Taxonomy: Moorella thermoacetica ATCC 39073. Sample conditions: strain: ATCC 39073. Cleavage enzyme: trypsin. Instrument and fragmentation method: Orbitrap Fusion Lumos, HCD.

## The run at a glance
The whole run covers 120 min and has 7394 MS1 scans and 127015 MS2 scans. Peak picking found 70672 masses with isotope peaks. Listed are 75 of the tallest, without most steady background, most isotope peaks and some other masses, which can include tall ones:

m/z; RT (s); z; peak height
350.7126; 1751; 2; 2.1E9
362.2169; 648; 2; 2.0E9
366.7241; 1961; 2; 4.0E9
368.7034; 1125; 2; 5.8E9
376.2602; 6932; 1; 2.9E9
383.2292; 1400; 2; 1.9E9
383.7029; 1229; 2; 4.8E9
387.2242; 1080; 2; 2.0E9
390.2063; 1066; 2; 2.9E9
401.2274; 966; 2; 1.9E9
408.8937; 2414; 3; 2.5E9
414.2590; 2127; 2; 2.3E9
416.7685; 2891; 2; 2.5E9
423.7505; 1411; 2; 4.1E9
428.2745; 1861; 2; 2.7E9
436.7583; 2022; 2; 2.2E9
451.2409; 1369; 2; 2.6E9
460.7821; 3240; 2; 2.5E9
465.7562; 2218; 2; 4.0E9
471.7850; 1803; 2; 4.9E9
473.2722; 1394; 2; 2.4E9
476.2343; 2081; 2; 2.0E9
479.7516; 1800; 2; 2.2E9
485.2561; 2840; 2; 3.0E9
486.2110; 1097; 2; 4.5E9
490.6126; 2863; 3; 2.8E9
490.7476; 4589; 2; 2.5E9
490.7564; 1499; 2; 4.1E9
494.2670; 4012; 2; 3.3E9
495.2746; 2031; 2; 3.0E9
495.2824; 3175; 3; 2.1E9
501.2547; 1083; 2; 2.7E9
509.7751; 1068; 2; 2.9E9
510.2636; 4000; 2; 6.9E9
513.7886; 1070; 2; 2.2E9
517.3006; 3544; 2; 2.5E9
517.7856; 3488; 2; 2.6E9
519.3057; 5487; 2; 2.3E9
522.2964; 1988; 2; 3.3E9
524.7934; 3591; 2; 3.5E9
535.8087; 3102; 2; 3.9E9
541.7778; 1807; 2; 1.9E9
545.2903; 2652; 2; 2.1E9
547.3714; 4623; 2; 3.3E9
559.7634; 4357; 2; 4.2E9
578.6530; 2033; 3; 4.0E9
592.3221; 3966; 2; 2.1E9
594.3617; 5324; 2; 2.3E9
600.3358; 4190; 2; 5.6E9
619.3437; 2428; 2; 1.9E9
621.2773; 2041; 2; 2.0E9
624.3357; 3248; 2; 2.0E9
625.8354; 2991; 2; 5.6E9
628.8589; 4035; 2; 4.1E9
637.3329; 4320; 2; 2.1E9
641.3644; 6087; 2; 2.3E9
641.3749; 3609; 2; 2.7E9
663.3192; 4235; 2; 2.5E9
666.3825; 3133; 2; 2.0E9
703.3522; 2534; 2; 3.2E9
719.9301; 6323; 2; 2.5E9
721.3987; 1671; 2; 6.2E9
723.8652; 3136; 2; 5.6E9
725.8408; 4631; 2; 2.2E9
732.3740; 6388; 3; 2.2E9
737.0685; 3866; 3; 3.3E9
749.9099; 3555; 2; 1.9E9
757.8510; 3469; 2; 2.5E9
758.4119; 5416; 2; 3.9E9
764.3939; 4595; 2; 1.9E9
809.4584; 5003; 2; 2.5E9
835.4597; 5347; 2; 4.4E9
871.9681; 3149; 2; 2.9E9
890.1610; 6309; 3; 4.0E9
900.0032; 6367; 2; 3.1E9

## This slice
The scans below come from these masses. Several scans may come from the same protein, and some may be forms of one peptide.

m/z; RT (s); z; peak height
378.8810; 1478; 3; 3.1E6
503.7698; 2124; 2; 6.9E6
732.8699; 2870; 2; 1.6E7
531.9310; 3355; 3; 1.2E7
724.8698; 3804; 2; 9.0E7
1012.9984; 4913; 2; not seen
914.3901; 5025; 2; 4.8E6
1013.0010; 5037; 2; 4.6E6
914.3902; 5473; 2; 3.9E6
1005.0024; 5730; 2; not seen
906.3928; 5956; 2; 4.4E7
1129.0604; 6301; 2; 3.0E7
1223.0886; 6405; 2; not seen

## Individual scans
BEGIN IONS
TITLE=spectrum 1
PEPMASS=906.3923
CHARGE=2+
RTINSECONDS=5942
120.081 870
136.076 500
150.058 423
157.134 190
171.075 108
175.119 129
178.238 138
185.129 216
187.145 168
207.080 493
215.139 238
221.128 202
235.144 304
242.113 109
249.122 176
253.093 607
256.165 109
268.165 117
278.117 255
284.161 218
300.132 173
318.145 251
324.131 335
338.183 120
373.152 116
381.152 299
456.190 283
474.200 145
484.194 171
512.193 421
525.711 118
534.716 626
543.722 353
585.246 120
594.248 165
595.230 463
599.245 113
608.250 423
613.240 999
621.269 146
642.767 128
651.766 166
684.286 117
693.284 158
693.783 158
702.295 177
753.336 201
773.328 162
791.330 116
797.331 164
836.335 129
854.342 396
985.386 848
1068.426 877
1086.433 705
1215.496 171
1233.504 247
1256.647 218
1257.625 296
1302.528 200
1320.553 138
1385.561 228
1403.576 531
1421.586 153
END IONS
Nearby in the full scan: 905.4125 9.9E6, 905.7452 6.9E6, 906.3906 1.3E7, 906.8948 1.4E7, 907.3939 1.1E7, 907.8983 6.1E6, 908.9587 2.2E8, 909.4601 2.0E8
Labelled peaks:
150.06 y1
207.08 y2
278.12 y3
253.09 b2
324.13 b3
381.15 b4
512.19 b5
613.24 b6
797.33 b8
854.34 b9
985.39 b10
1086.43 b11
543.72 b11++
1233.50 b12
1421.59 b14
595.23 b6-H2O
836.34 b9-H2O
484.19 b10-H2O++
1068.43 b11-H2O
534.72 b11-H2O++
1215.50 b12-H2O
608.25 b12-H2O++
1302.53 b13-H2O
651.77 b13-H2O++
1403.58 b14-H2O
702.30 b14-H2O++
585.25 a6
157.13 internal-LA-CO
185.13 internal-LA
187.15 internal-TL-CO
215.14 internal-TL
221.13 internal-TF-CO
242.11 internal-PSG
249.12 internal-TF
373.15 internal-PSGM
474.20 internal-PSGMT
621.27 internal-PSGMTF
120.08 imm F
Proposed sequence: DHAGMTPSGMTFSTLAGM (99%)

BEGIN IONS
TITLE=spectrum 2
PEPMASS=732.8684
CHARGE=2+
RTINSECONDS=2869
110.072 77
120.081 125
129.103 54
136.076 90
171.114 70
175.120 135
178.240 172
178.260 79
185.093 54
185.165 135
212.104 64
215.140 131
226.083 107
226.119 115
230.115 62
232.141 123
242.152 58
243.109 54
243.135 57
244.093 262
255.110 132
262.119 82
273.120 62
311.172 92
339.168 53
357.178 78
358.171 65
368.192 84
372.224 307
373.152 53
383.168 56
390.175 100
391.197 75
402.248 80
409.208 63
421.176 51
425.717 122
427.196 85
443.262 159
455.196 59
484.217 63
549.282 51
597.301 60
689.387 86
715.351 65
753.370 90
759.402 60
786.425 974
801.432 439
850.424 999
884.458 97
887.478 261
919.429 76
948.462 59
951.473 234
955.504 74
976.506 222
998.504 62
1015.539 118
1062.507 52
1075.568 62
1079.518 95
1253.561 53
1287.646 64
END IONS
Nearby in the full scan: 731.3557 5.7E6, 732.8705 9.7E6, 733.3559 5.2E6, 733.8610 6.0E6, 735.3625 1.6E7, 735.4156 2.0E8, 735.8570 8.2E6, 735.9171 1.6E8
Labelled peaks:
175.12 y1
232.14 y2
402.25 y4
549.28 y5
753.37 y7
850.42 y8
425.72 y8++
951.47 y9
1079.52 y10
171.11 b2
786.43 y8-CH4SO
887.48 y9-CH4SO
1015.54 y10-CH4SO
1062.51 y10-NH3
1287.65 y14-CH4SO
368.19 b5-H2O
597.30 b7-H2O
273.12 internal-GGGT
120.08 imm F
Proposed sequence: IGGGTQTPGFM(ox)GIGR (99%)

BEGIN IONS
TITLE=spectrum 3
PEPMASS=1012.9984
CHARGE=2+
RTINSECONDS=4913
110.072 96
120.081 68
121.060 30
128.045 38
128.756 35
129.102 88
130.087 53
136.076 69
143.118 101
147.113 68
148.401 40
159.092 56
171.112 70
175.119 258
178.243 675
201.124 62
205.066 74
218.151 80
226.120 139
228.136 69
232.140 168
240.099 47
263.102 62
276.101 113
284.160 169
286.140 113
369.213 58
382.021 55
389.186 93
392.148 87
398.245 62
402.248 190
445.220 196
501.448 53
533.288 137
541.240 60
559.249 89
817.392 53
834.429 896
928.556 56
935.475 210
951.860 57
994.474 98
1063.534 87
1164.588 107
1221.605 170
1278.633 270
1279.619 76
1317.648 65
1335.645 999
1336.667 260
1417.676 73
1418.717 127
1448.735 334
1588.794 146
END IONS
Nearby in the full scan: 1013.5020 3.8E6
Relative to scan 2, the neutral mass is about 560.26 Da heavier. Recurring here: that scan's y1, y2 and y4.
Labelled peaks:
175.12 y1
232.14 y2
402.25 y4
533.29 y5
834.43 y8
935.48 y9
1063.53 y10
1164.59 y11
1221.61 y12
1278.63 y13
1335.65 y14
1448.74 y15
817.39 y8-NH3
1317.65 y14-H2O
1588.79 y17-CH4SO
284.16 b3-H2O
559.25 b6-H2O
143.12 internal-IG-CO
171.11 internal-IG
205.07 internal-GM(ox)
228.14 internal-IGG
276.10 internal-AGM(ox)
389.19 internal-LAGM(ox)
120.08 imm F
Proposed sequence: STLAGM(ox)IGGGTQTPGFMGIGR (99%)

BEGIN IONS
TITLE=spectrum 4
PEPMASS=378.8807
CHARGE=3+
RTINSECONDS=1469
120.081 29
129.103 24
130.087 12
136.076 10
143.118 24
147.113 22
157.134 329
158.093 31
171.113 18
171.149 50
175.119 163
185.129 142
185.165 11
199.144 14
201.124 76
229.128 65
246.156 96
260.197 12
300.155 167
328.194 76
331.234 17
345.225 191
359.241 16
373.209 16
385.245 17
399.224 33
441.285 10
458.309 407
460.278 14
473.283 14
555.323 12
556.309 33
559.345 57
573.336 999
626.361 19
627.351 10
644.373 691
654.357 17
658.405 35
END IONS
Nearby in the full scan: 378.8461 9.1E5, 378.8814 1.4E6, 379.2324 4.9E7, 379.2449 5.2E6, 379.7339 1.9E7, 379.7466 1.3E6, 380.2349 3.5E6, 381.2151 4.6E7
Labelled peaks:
175.12 y1
246.16 y2
359.24 y3
473.28 y5
158.09 y1-NH3
229.13 y2-NH3
373.21 parent-NH3+++
120.08 imm F
Proposed sequence: KFISADGGIAR (45%); else KFISADGGLAR (45%)
Mass alone cannot separate the I and L versions.
Probably mixed in: LADIVAR/2 at m/z 379.23, with b2 185.13, b3 300.16, y3 345.23, y4 458.31, y5 573.34, y6 644.37

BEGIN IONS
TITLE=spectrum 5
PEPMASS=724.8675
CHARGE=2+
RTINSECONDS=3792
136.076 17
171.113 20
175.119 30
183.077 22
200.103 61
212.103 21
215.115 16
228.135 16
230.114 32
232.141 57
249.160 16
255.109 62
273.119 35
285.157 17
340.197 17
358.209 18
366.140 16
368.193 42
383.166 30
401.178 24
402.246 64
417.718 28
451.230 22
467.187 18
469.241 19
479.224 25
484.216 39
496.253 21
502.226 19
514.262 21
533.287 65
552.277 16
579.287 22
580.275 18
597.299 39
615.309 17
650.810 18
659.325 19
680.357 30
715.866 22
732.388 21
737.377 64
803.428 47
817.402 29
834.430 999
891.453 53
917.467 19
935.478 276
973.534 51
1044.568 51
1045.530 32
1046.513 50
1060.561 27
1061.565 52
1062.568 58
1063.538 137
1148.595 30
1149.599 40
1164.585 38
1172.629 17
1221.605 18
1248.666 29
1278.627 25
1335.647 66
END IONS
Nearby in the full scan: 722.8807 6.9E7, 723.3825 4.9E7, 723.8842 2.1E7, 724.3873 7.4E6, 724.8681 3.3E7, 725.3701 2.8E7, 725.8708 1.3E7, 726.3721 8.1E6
Relative to scan 2, this peptide measures about 16.00 Da lighter. Recurring here: scan 2's b2, y1, y2 and y4. Moved by the same mass, divided by the ion's charge: that scan's y5 to 533.29, y7 to 737.38, y8 to 834.43, y8++ to 417.72, y9 to 935.48.
Labelled peaks:
175.12 y1
232.14 y2
402.25 y4
533.29 y5
680.36 y6
737.38 y7
834.43 y8
417.72 y8++
935.48 y9
1063.54 y10
1164.59 y11
1221.61 y12
1278.63 y13
1335.65 y14
171.11 b2
228.14 b3
285.16 b4
514.26 b6
615.31 b7
215.12 y2-NH3
817.40 y8-NH3
917.47 y9-H2O
1045.53 y10-H2O
1046.51 y10-NH3
659.33 y14-H2O++
368.19 b5-H2O
496.25 b6-H2O
597.30 b7-H2O
715.87 parent-H2O++
212.10 internal-TQ-H2O
230.11 internal-TQ
273.12 internal-GGGT
Proposed sequence: IGGGTQTPGFMGIGR (99%)

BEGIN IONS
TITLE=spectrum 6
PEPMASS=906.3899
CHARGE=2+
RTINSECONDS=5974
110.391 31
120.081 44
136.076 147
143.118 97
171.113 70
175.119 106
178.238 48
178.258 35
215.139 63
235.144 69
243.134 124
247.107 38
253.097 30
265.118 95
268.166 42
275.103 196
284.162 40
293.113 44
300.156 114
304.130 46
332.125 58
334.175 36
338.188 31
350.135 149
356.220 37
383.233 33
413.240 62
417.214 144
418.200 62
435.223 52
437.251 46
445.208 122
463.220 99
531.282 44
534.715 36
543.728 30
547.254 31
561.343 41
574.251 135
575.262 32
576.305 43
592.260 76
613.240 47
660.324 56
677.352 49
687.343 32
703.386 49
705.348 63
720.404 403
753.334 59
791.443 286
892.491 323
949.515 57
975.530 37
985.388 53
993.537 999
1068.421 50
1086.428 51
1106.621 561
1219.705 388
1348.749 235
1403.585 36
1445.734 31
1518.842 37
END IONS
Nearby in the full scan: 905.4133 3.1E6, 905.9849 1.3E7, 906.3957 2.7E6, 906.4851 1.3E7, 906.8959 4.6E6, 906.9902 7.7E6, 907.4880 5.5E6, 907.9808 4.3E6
Labelled peaks:
253.10 b2
613.24 b6
985.39 b10
1086.43 b11
543.73 b11++
1068.42 b11-H2O
534.72 b11-H2O++
1403.59 b14-H2O
120.08 imm F
Proposed sequence: DHAGMTPSGMTFSTLAGM (40%)

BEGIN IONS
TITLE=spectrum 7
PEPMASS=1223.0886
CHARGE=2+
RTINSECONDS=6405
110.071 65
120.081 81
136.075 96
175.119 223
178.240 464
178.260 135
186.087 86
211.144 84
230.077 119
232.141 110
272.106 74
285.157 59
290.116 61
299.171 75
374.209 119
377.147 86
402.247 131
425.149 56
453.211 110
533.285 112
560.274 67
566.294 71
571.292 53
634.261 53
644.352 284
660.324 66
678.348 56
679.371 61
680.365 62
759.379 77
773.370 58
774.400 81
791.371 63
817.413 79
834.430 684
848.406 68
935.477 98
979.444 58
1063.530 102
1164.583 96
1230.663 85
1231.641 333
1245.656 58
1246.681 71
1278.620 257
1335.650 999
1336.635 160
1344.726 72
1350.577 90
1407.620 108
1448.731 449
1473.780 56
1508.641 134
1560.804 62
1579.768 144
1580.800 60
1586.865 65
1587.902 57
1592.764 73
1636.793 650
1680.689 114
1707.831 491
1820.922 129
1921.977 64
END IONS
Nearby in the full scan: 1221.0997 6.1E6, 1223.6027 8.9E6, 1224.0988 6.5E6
Against scan 5, this peptide measures about 996.44 Da heavier. The peaks in common include scan 5's y5, y6, y8, y9, y10, y11, y13 and y14.
Labelled peaks:
175.12 y1
232.14 y2
402.25 y4
533.29 y5
680.37 y6
834.43 y8
935.48 y9
1063.53 y10
1164.58 y11
1278.62 y13
1335.65 y14
1448.73 y15
1579.77 y16
1636.79 y17
1707.83 y18
1820.92 y19
1921.98 y20
290.12 b3
817.41 y8-NH3
272.11 b3-H2O
791.37 b8-H2O
848.41 b9-H2O
979.44 b10-H2O
285.16 internal-IGGG
120.08 imm F
Proposed sequence: GMTFSTLAGMIGGGTQTPGFMGIGR (99%)

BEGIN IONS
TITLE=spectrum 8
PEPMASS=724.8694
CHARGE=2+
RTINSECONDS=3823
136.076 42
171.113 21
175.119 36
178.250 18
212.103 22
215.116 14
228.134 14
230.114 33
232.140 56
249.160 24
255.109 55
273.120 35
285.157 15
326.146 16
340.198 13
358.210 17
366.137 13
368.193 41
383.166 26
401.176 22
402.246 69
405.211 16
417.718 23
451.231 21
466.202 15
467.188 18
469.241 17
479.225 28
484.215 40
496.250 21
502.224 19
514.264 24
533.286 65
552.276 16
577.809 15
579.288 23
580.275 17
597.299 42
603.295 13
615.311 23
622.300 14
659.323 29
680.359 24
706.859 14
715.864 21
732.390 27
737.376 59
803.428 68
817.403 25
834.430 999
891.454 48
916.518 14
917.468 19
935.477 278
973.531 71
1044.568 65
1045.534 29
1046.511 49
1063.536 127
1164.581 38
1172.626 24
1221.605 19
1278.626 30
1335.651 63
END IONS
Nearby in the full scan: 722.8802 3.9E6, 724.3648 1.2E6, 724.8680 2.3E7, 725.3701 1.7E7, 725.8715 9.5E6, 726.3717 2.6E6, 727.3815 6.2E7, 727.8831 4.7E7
Same precursor as scan 5. Recurring here: that scan's y8, y8++, y9, y10, y11, y12, y13 and y14.
Labelled peaks:
175.12 y1
232.14 y2
402.25 y4
533.29 y5
680.36 y6
737.38 y7
834.43 y8
417.72 y8++
935.48 y9
1063.54 y10
1164.58 y11
1221.61 y12
1278.63 y13
1335.65 y14
171.11 b2
228.13 b3
285.16 b4
514.26 b6
615.31 b7
215.12 y2-NH3
817.40 y8-NH3
917.47 y9-H2O
1045.53 y10-H2O
1046.51 y10-NH3
659.32 y14-H2O++
368.19 b5-H2O
496.25 b6-H2O
597.30 b7-H2O
715.86 parent-H2O++
212.10 internal-TQ-H2O
230.11 internal-TQ
273.12 internal-GGGT
603.30 internal-PGFMGI
Proposed sequence: IGGGTQTPGFMGIGR (99%)

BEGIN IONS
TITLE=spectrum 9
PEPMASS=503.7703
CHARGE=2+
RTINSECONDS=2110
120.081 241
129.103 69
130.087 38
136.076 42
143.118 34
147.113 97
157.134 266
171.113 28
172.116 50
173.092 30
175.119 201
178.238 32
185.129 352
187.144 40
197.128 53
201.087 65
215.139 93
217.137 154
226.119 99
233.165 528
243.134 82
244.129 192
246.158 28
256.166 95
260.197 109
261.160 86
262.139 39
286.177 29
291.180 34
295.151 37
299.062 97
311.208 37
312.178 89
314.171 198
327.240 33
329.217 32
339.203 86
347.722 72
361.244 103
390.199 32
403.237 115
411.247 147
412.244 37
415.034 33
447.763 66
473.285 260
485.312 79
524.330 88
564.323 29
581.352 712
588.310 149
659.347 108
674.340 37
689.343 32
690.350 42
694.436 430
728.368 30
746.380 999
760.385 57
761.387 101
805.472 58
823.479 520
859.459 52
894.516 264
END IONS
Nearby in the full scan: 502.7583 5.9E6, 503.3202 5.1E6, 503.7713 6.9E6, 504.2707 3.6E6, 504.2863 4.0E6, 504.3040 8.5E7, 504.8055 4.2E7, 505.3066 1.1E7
Labelled peaks:
175.12 y1
246.16 y2
473.29 y5
588.31 y6
659.35 y7
746.38 y8
859.46 y9
261.16 b2
761.39 b8
728.37 y8-H2O
233.17 a2
120.08 imm F
Proposed sequence: FISADGGIAR (50%); else FISADGGLAR (50%)
Mass alone cannot separate the I and L versions.
Probably mixed in: LAELGLVHR/2 at m/z 504.30, with b2 185.13, y2 312.18, b3 314.17, y3 411.25, y4 524.33, y5 581.35, y6 694.44, y7 823.48, y8 894.52

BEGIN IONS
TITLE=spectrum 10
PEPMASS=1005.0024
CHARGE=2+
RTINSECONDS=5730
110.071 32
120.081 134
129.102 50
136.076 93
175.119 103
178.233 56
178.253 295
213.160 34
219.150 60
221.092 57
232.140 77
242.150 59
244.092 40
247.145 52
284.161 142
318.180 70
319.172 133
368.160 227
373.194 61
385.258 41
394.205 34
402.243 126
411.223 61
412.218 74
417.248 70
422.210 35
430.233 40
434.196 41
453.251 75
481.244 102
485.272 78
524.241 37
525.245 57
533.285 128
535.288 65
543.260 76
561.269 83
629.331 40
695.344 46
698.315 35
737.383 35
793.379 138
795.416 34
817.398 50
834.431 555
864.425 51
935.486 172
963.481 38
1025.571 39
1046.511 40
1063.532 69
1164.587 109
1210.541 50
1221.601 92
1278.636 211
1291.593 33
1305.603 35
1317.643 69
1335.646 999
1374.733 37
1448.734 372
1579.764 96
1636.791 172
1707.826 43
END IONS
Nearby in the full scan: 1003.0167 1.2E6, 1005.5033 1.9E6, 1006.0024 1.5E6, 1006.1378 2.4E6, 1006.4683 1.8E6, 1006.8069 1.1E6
Relative to scan 3, the neutral mass is about 15.99 Da lighter. Shared peaks include that scan's y8, y9, y10, y11, y12, y13, y14 and y15.
Labelled peaks:
175.12 y1
232.14 y2
402.24 y4
533.29 y5
737.38 y7
834.43 y8
935.49 y9
1063.53 y10
1164.59 y11
1221.60 y12
1278.64 y13
1335.65 y14
1448.73 y15
1579.76 y16
1636.79 y17
1707.83 y18
430.23 b5
561.27 b6
817.40 y8-NH3
1046.51 y10-NH3
1317.64 y14-H2O
284.16 b3-H2O
412.22 b5-H2O
543.26 b6-H2O
242.15 internal-LAG
120.08 imm F
Proposed sequence: STLAGMIGGGTQTPGFMGIGR (99%)

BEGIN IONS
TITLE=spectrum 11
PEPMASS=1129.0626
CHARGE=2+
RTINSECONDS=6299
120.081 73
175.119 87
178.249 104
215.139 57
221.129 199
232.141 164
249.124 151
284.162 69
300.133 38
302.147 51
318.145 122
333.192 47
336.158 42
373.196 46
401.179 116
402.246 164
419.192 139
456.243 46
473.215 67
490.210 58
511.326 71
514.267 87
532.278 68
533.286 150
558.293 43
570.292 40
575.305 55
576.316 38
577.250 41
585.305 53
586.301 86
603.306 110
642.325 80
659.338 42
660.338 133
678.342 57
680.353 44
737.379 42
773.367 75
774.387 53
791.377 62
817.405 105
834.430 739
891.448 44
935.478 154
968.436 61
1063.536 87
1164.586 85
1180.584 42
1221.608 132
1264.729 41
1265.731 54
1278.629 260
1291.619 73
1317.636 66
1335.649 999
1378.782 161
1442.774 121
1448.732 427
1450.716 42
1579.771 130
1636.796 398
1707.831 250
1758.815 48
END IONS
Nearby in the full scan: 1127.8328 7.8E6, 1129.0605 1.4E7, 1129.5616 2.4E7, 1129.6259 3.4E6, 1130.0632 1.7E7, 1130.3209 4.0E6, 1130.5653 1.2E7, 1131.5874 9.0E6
Relative to scan 7, this peptide measures about 188.05 Da lighter. The peaks in common include scan 7's y10, y11, y13, y14, y15, y16, y17 and y18.
Labelled peaks:
175.12 y1
232.14 y2
402.25 y4
533.29 y5
680.35 y6
737.38 y7
834.43 y8
935.48 y9
1063.54 y10
1164.59 y11
1221.61 y12
1278.63 y13
1335.65 y14
1448.73 y15
1579.77 y16
1636.80 y17
1707.83 y18
249.12 b2
336.16 b3
678.34 b7
817.41 y8-NH3
1317.64 y14-H2O
318.15 b3-H2O
419.19 b4-H2O
532.28 b5-H2O
660.34 b7-H2O
791.38 b8-H2O
221.13 a2
215.14 internal-TL
490.21 internal-PGFMG
120.08 imm F
Proposed sequence: TFSTLAGMIGGGTQTPGFMGIGR (99%)

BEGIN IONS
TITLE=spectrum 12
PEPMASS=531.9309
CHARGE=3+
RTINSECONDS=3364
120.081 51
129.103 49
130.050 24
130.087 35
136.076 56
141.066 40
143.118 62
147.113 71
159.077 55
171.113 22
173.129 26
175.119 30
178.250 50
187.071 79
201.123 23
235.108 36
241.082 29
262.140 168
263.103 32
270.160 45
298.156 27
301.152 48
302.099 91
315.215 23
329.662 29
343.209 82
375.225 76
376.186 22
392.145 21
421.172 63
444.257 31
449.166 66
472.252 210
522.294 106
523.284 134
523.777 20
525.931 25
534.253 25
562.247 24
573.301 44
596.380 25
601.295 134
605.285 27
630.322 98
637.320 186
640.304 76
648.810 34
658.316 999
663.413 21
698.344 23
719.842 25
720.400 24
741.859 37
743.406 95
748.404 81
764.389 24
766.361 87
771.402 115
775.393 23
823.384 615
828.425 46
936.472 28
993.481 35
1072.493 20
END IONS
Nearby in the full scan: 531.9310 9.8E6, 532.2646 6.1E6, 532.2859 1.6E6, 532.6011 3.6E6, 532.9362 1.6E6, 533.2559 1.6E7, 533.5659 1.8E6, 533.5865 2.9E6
Labelled peaks:
147.11 y1
262.14 y2
375.23 y3
522.29 y4
637.32 y5
766.36 y6
823.38 y7
936.47 y8
343.21 b3
472.25 b4
601.30 b5
301.15 b5++
658.32 b6
329.66 b6++
771.40 b7
828.43 b8
1072.49 b10
129.10 y1-H2O
130.09 y1-NH3
640.30 b6-H2O
315.22 a3
444.26 a4
573.30 a5
630.32 a6
743.41 a7
525.93 parent-H2O+++
143.12 internal-GL-CO
159.08 internal-EG-CO
171.11 internal-GL
187.07 internal-EG
235.11 internal-DF-CO
263.10 internal-DF
302.10 internal-GED
376.19 internal-DFI
392.15 internal-EDF
449.17 internal-GEDF
120.08 imm F
Proposed sequence: RSVEEGLGEDFIDK (99%)

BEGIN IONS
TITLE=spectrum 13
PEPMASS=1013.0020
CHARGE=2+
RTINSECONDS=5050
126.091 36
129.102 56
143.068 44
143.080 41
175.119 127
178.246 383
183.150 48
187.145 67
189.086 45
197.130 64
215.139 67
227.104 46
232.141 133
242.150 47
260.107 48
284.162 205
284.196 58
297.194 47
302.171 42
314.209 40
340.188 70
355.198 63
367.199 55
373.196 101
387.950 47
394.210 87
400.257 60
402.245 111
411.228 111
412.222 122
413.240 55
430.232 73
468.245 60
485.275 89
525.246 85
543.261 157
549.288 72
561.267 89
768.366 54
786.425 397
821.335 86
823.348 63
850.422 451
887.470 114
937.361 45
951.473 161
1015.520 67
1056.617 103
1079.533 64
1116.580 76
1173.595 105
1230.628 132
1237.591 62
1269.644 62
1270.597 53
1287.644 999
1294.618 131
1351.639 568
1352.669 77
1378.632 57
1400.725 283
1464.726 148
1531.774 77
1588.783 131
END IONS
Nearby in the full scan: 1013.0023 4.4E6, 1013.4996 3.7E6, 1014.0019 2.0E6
The same precursor as scan 3, but 2 min later. A modification may sit on another residue here, which would move the fragments between the two sites. Shared peaks include scan 3's y1, y2 and y4.
Labelled peaks:
175.12 y1
232.14 y2
402.25 y4
549.29 y5
850.42 y8
951.47 y9
1079.53 y10
1237.59 y12
1294.62 y13
1351.64 y14
1464.73 y15
189.09 b2
302.17 b3
430.23 b5
561.27 b6
786.43 y8-CH4SO
887.47 y9-CH4SO
1116.58 y11-CH4SO
1173.60 y12-CH4SO
1230.63 y13-CH4SO
1287.64 y14-CH4SO
1400.73 y15-CH4SO
1531.77 y16-CH4SO
1588.78 y17-CH4SO
284.16 b3-H2O
355.20 b4-H2O
412.22 b5-H2O
543.26 b6-H2O
242.15 internal-LAG
260.11 internal-AGM
Proposed sequence: STLAGMIGGGTQTPGFM(ox)GIGR (99%)

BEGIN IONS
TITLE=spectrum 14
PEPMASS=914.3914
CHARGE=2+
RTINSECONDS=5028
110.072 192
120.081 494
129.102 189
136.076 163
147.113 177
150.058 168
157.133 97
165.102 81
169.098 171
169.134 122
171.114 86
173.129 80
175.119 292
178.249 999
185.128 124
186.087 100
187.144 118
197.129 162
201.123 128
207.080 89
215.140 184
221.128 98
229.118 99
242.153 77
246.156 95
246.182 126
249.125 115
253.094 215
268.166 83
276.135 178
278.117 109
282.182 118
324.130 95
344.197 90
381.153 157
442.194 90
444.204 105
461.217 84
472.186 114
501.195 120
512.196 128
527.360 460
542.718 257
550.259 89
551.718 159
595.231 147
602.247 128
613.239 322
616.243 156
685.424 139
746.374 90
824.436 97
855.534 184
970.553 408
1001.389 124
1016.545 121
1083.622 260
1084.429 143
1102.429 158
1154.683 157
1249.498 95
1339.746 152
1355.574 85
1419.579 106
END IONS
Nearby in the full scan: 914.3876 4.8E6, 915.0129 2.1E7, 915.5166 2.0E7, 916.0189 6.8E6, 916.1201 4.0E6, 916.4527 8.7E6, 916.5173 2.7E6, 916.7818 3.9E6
Compared with scan 1, this peptide measures about 16.00 Da heavier. Recurring here: scan 1's b2, b3, b4, b5, b6, y1, y2 and y3. Moved by the same mass, divided by the ion's charge: scan 1's b10 to 1001.39, b11 to 1102.43, b11++ to 551.72, b12 to 1249.50.
Labelled peaks:
150.06 y1
207.08 y2
278.12 y3
253.09 b2
324.13 b3
381.15 b4
512.20 b5
613.24 b6
1001.39 b10
501.20 b10++
1102.43 b11
551.72 b11++
1249.50 b12
595.23 b6-H2O
1084.43 b11-H2O
542.72 b11-H2O++
616.24 b12-H2O++
1419.58 b14-H2O
110.07 imm H
120.08 imm F
Proposed sequence: DHAGMTPSGM(ox)TFSTLAGM (99%)

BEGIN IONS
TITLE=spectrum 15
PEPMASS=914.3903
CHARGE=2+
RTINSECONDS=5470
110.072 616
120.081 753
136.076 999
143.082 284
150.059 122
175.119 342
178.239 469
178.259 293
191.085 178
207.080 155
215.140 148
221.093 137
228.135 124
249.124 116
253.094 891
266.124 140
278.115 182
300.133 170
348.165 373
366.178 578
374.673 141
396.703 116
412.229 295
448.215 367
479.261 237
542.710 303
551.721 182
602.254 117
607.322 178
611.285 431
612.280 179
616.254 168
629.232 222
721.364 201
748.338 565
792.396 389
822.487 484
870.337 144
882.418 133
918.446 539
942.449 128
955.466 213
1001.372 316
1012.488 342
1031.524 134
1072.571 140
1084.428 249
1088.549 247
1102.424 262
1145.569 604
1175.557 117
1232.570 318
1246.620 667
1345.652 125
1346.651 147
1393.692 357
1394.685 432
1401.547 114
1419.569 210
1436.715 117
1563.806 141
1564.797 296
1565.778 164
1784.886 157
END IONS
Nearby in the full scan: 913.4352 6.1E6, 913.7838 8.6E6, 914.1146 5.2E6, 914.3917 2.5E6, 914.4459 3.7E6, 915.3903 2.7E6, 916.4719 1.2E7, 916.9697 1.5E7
The same precursor as scan 14, but 7 min later. A modification may sit on another residue here, which would move the fragments between the two sites. The peaks in common include scan 14's b2, b10, b11, b11++, y1, y2 and y3.
Labelled peaks:
150.06 y1
207.08 y2
278.12 y3
253.09 b2
629.23 b6
870.34 b9
1001.37 b10
1102.42 b11
551.72 b11++
1084.43 b11-H2O
542.71 b11-H2O++
616.25 b12-H2O++
1419.57 b14-H2O
266.12 internal-HAG
110.07 imm H
120.08 imm F
Proposed sequence: DHAGM(ox)TPSGMTFSTLAGM (90%)

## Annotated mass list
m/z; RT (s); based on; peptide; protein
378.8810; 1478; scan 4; KFISADGGIAR (I or L uncertain); Carbon monoxide dehydrogenase/acetyl-CoA synthase subunit alpha (P27988)
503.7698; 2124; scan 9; FISADGGIAR (I or L uncertain); Carbon monoxide dehydrogenase/acetyl-CoA synthase subunit alpha (P27988)
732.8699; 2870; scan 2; IGGGTQTPGFM(ox)GIGR; Carbon monoxide dehydrogenase/acetyl-CoA synthase subunit alpha (P27988)
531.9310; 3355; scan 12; RSVEEGLGEDFIDK; Carbon monoxide dehydrogenase/acetyl-CoA synthase subunit alpha (P27988)
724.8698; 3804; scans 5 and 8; IGGGTQTPGFMGIGR; Carbon monoxide dehydrogenase/acetyl-CoA synthase subunit alpha (P27988)
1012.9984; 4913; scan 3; STLAGM(ox)IGGGTQTPGFMGIGR; Carbon monoxide dehydrogenase/acetyl-CoA synthase subunit alpha (P27988)
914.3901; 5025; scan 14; DHAGMTPSGM(ox)TFSTLAGM; Carbon monoxide dehydrogenase/acetyl-CoA synthase subunit alpha (P27988)
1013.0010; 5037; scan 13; STLAGMIGGGTQTPGFM(ox)GIGR; Carbon monoxide dehydrogenase/acetyl-CoA synthase subunit alpha (P27988)
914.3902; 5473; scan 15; DHAGM(ox)TPSGMTFSTLAGM; Carbon monoxide dehydrogenase/acetyl-CoA synthase subunit alpha (P27988)
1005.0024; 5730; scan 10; STLAGMIGGGTQTPGFMGIGR; Carbon monoxide dehydrogenase/acetyl-CoA synthase subunit alpha (P27988)
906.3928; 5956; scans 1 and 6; DHAGMTPSGMTFSTLAGM; Carbon monoxide dehydrogenase/acetyl-CoA synthase subunit alpha (P27988)
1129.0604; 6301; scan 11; TFSTLAGMIGGGTQTPGFMGIGR; Carbon monoxide dehydrogenase/acetyl-CoA synthase subunit alpha (P27988)
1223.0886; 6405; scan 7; GMTFSTLAGMIGGGTQTPGFMGIGR; Carbon monoxide dehydrogenase/acetyl-CoA synthase subunit alpha (P27988)

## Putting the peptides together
- Scans 1, 2, 3, 4, 5, 7, 8, 9, 10, 11, 12, 13, 14 and 15: 8 peptides of Carbon monoxide dehydrogenase/acetyl-CoA synthase subunit alpha (P27988). These scans cover residues 617-649, 656-666 and 685-698 of its 729 residues. Scan 6 may belong here too.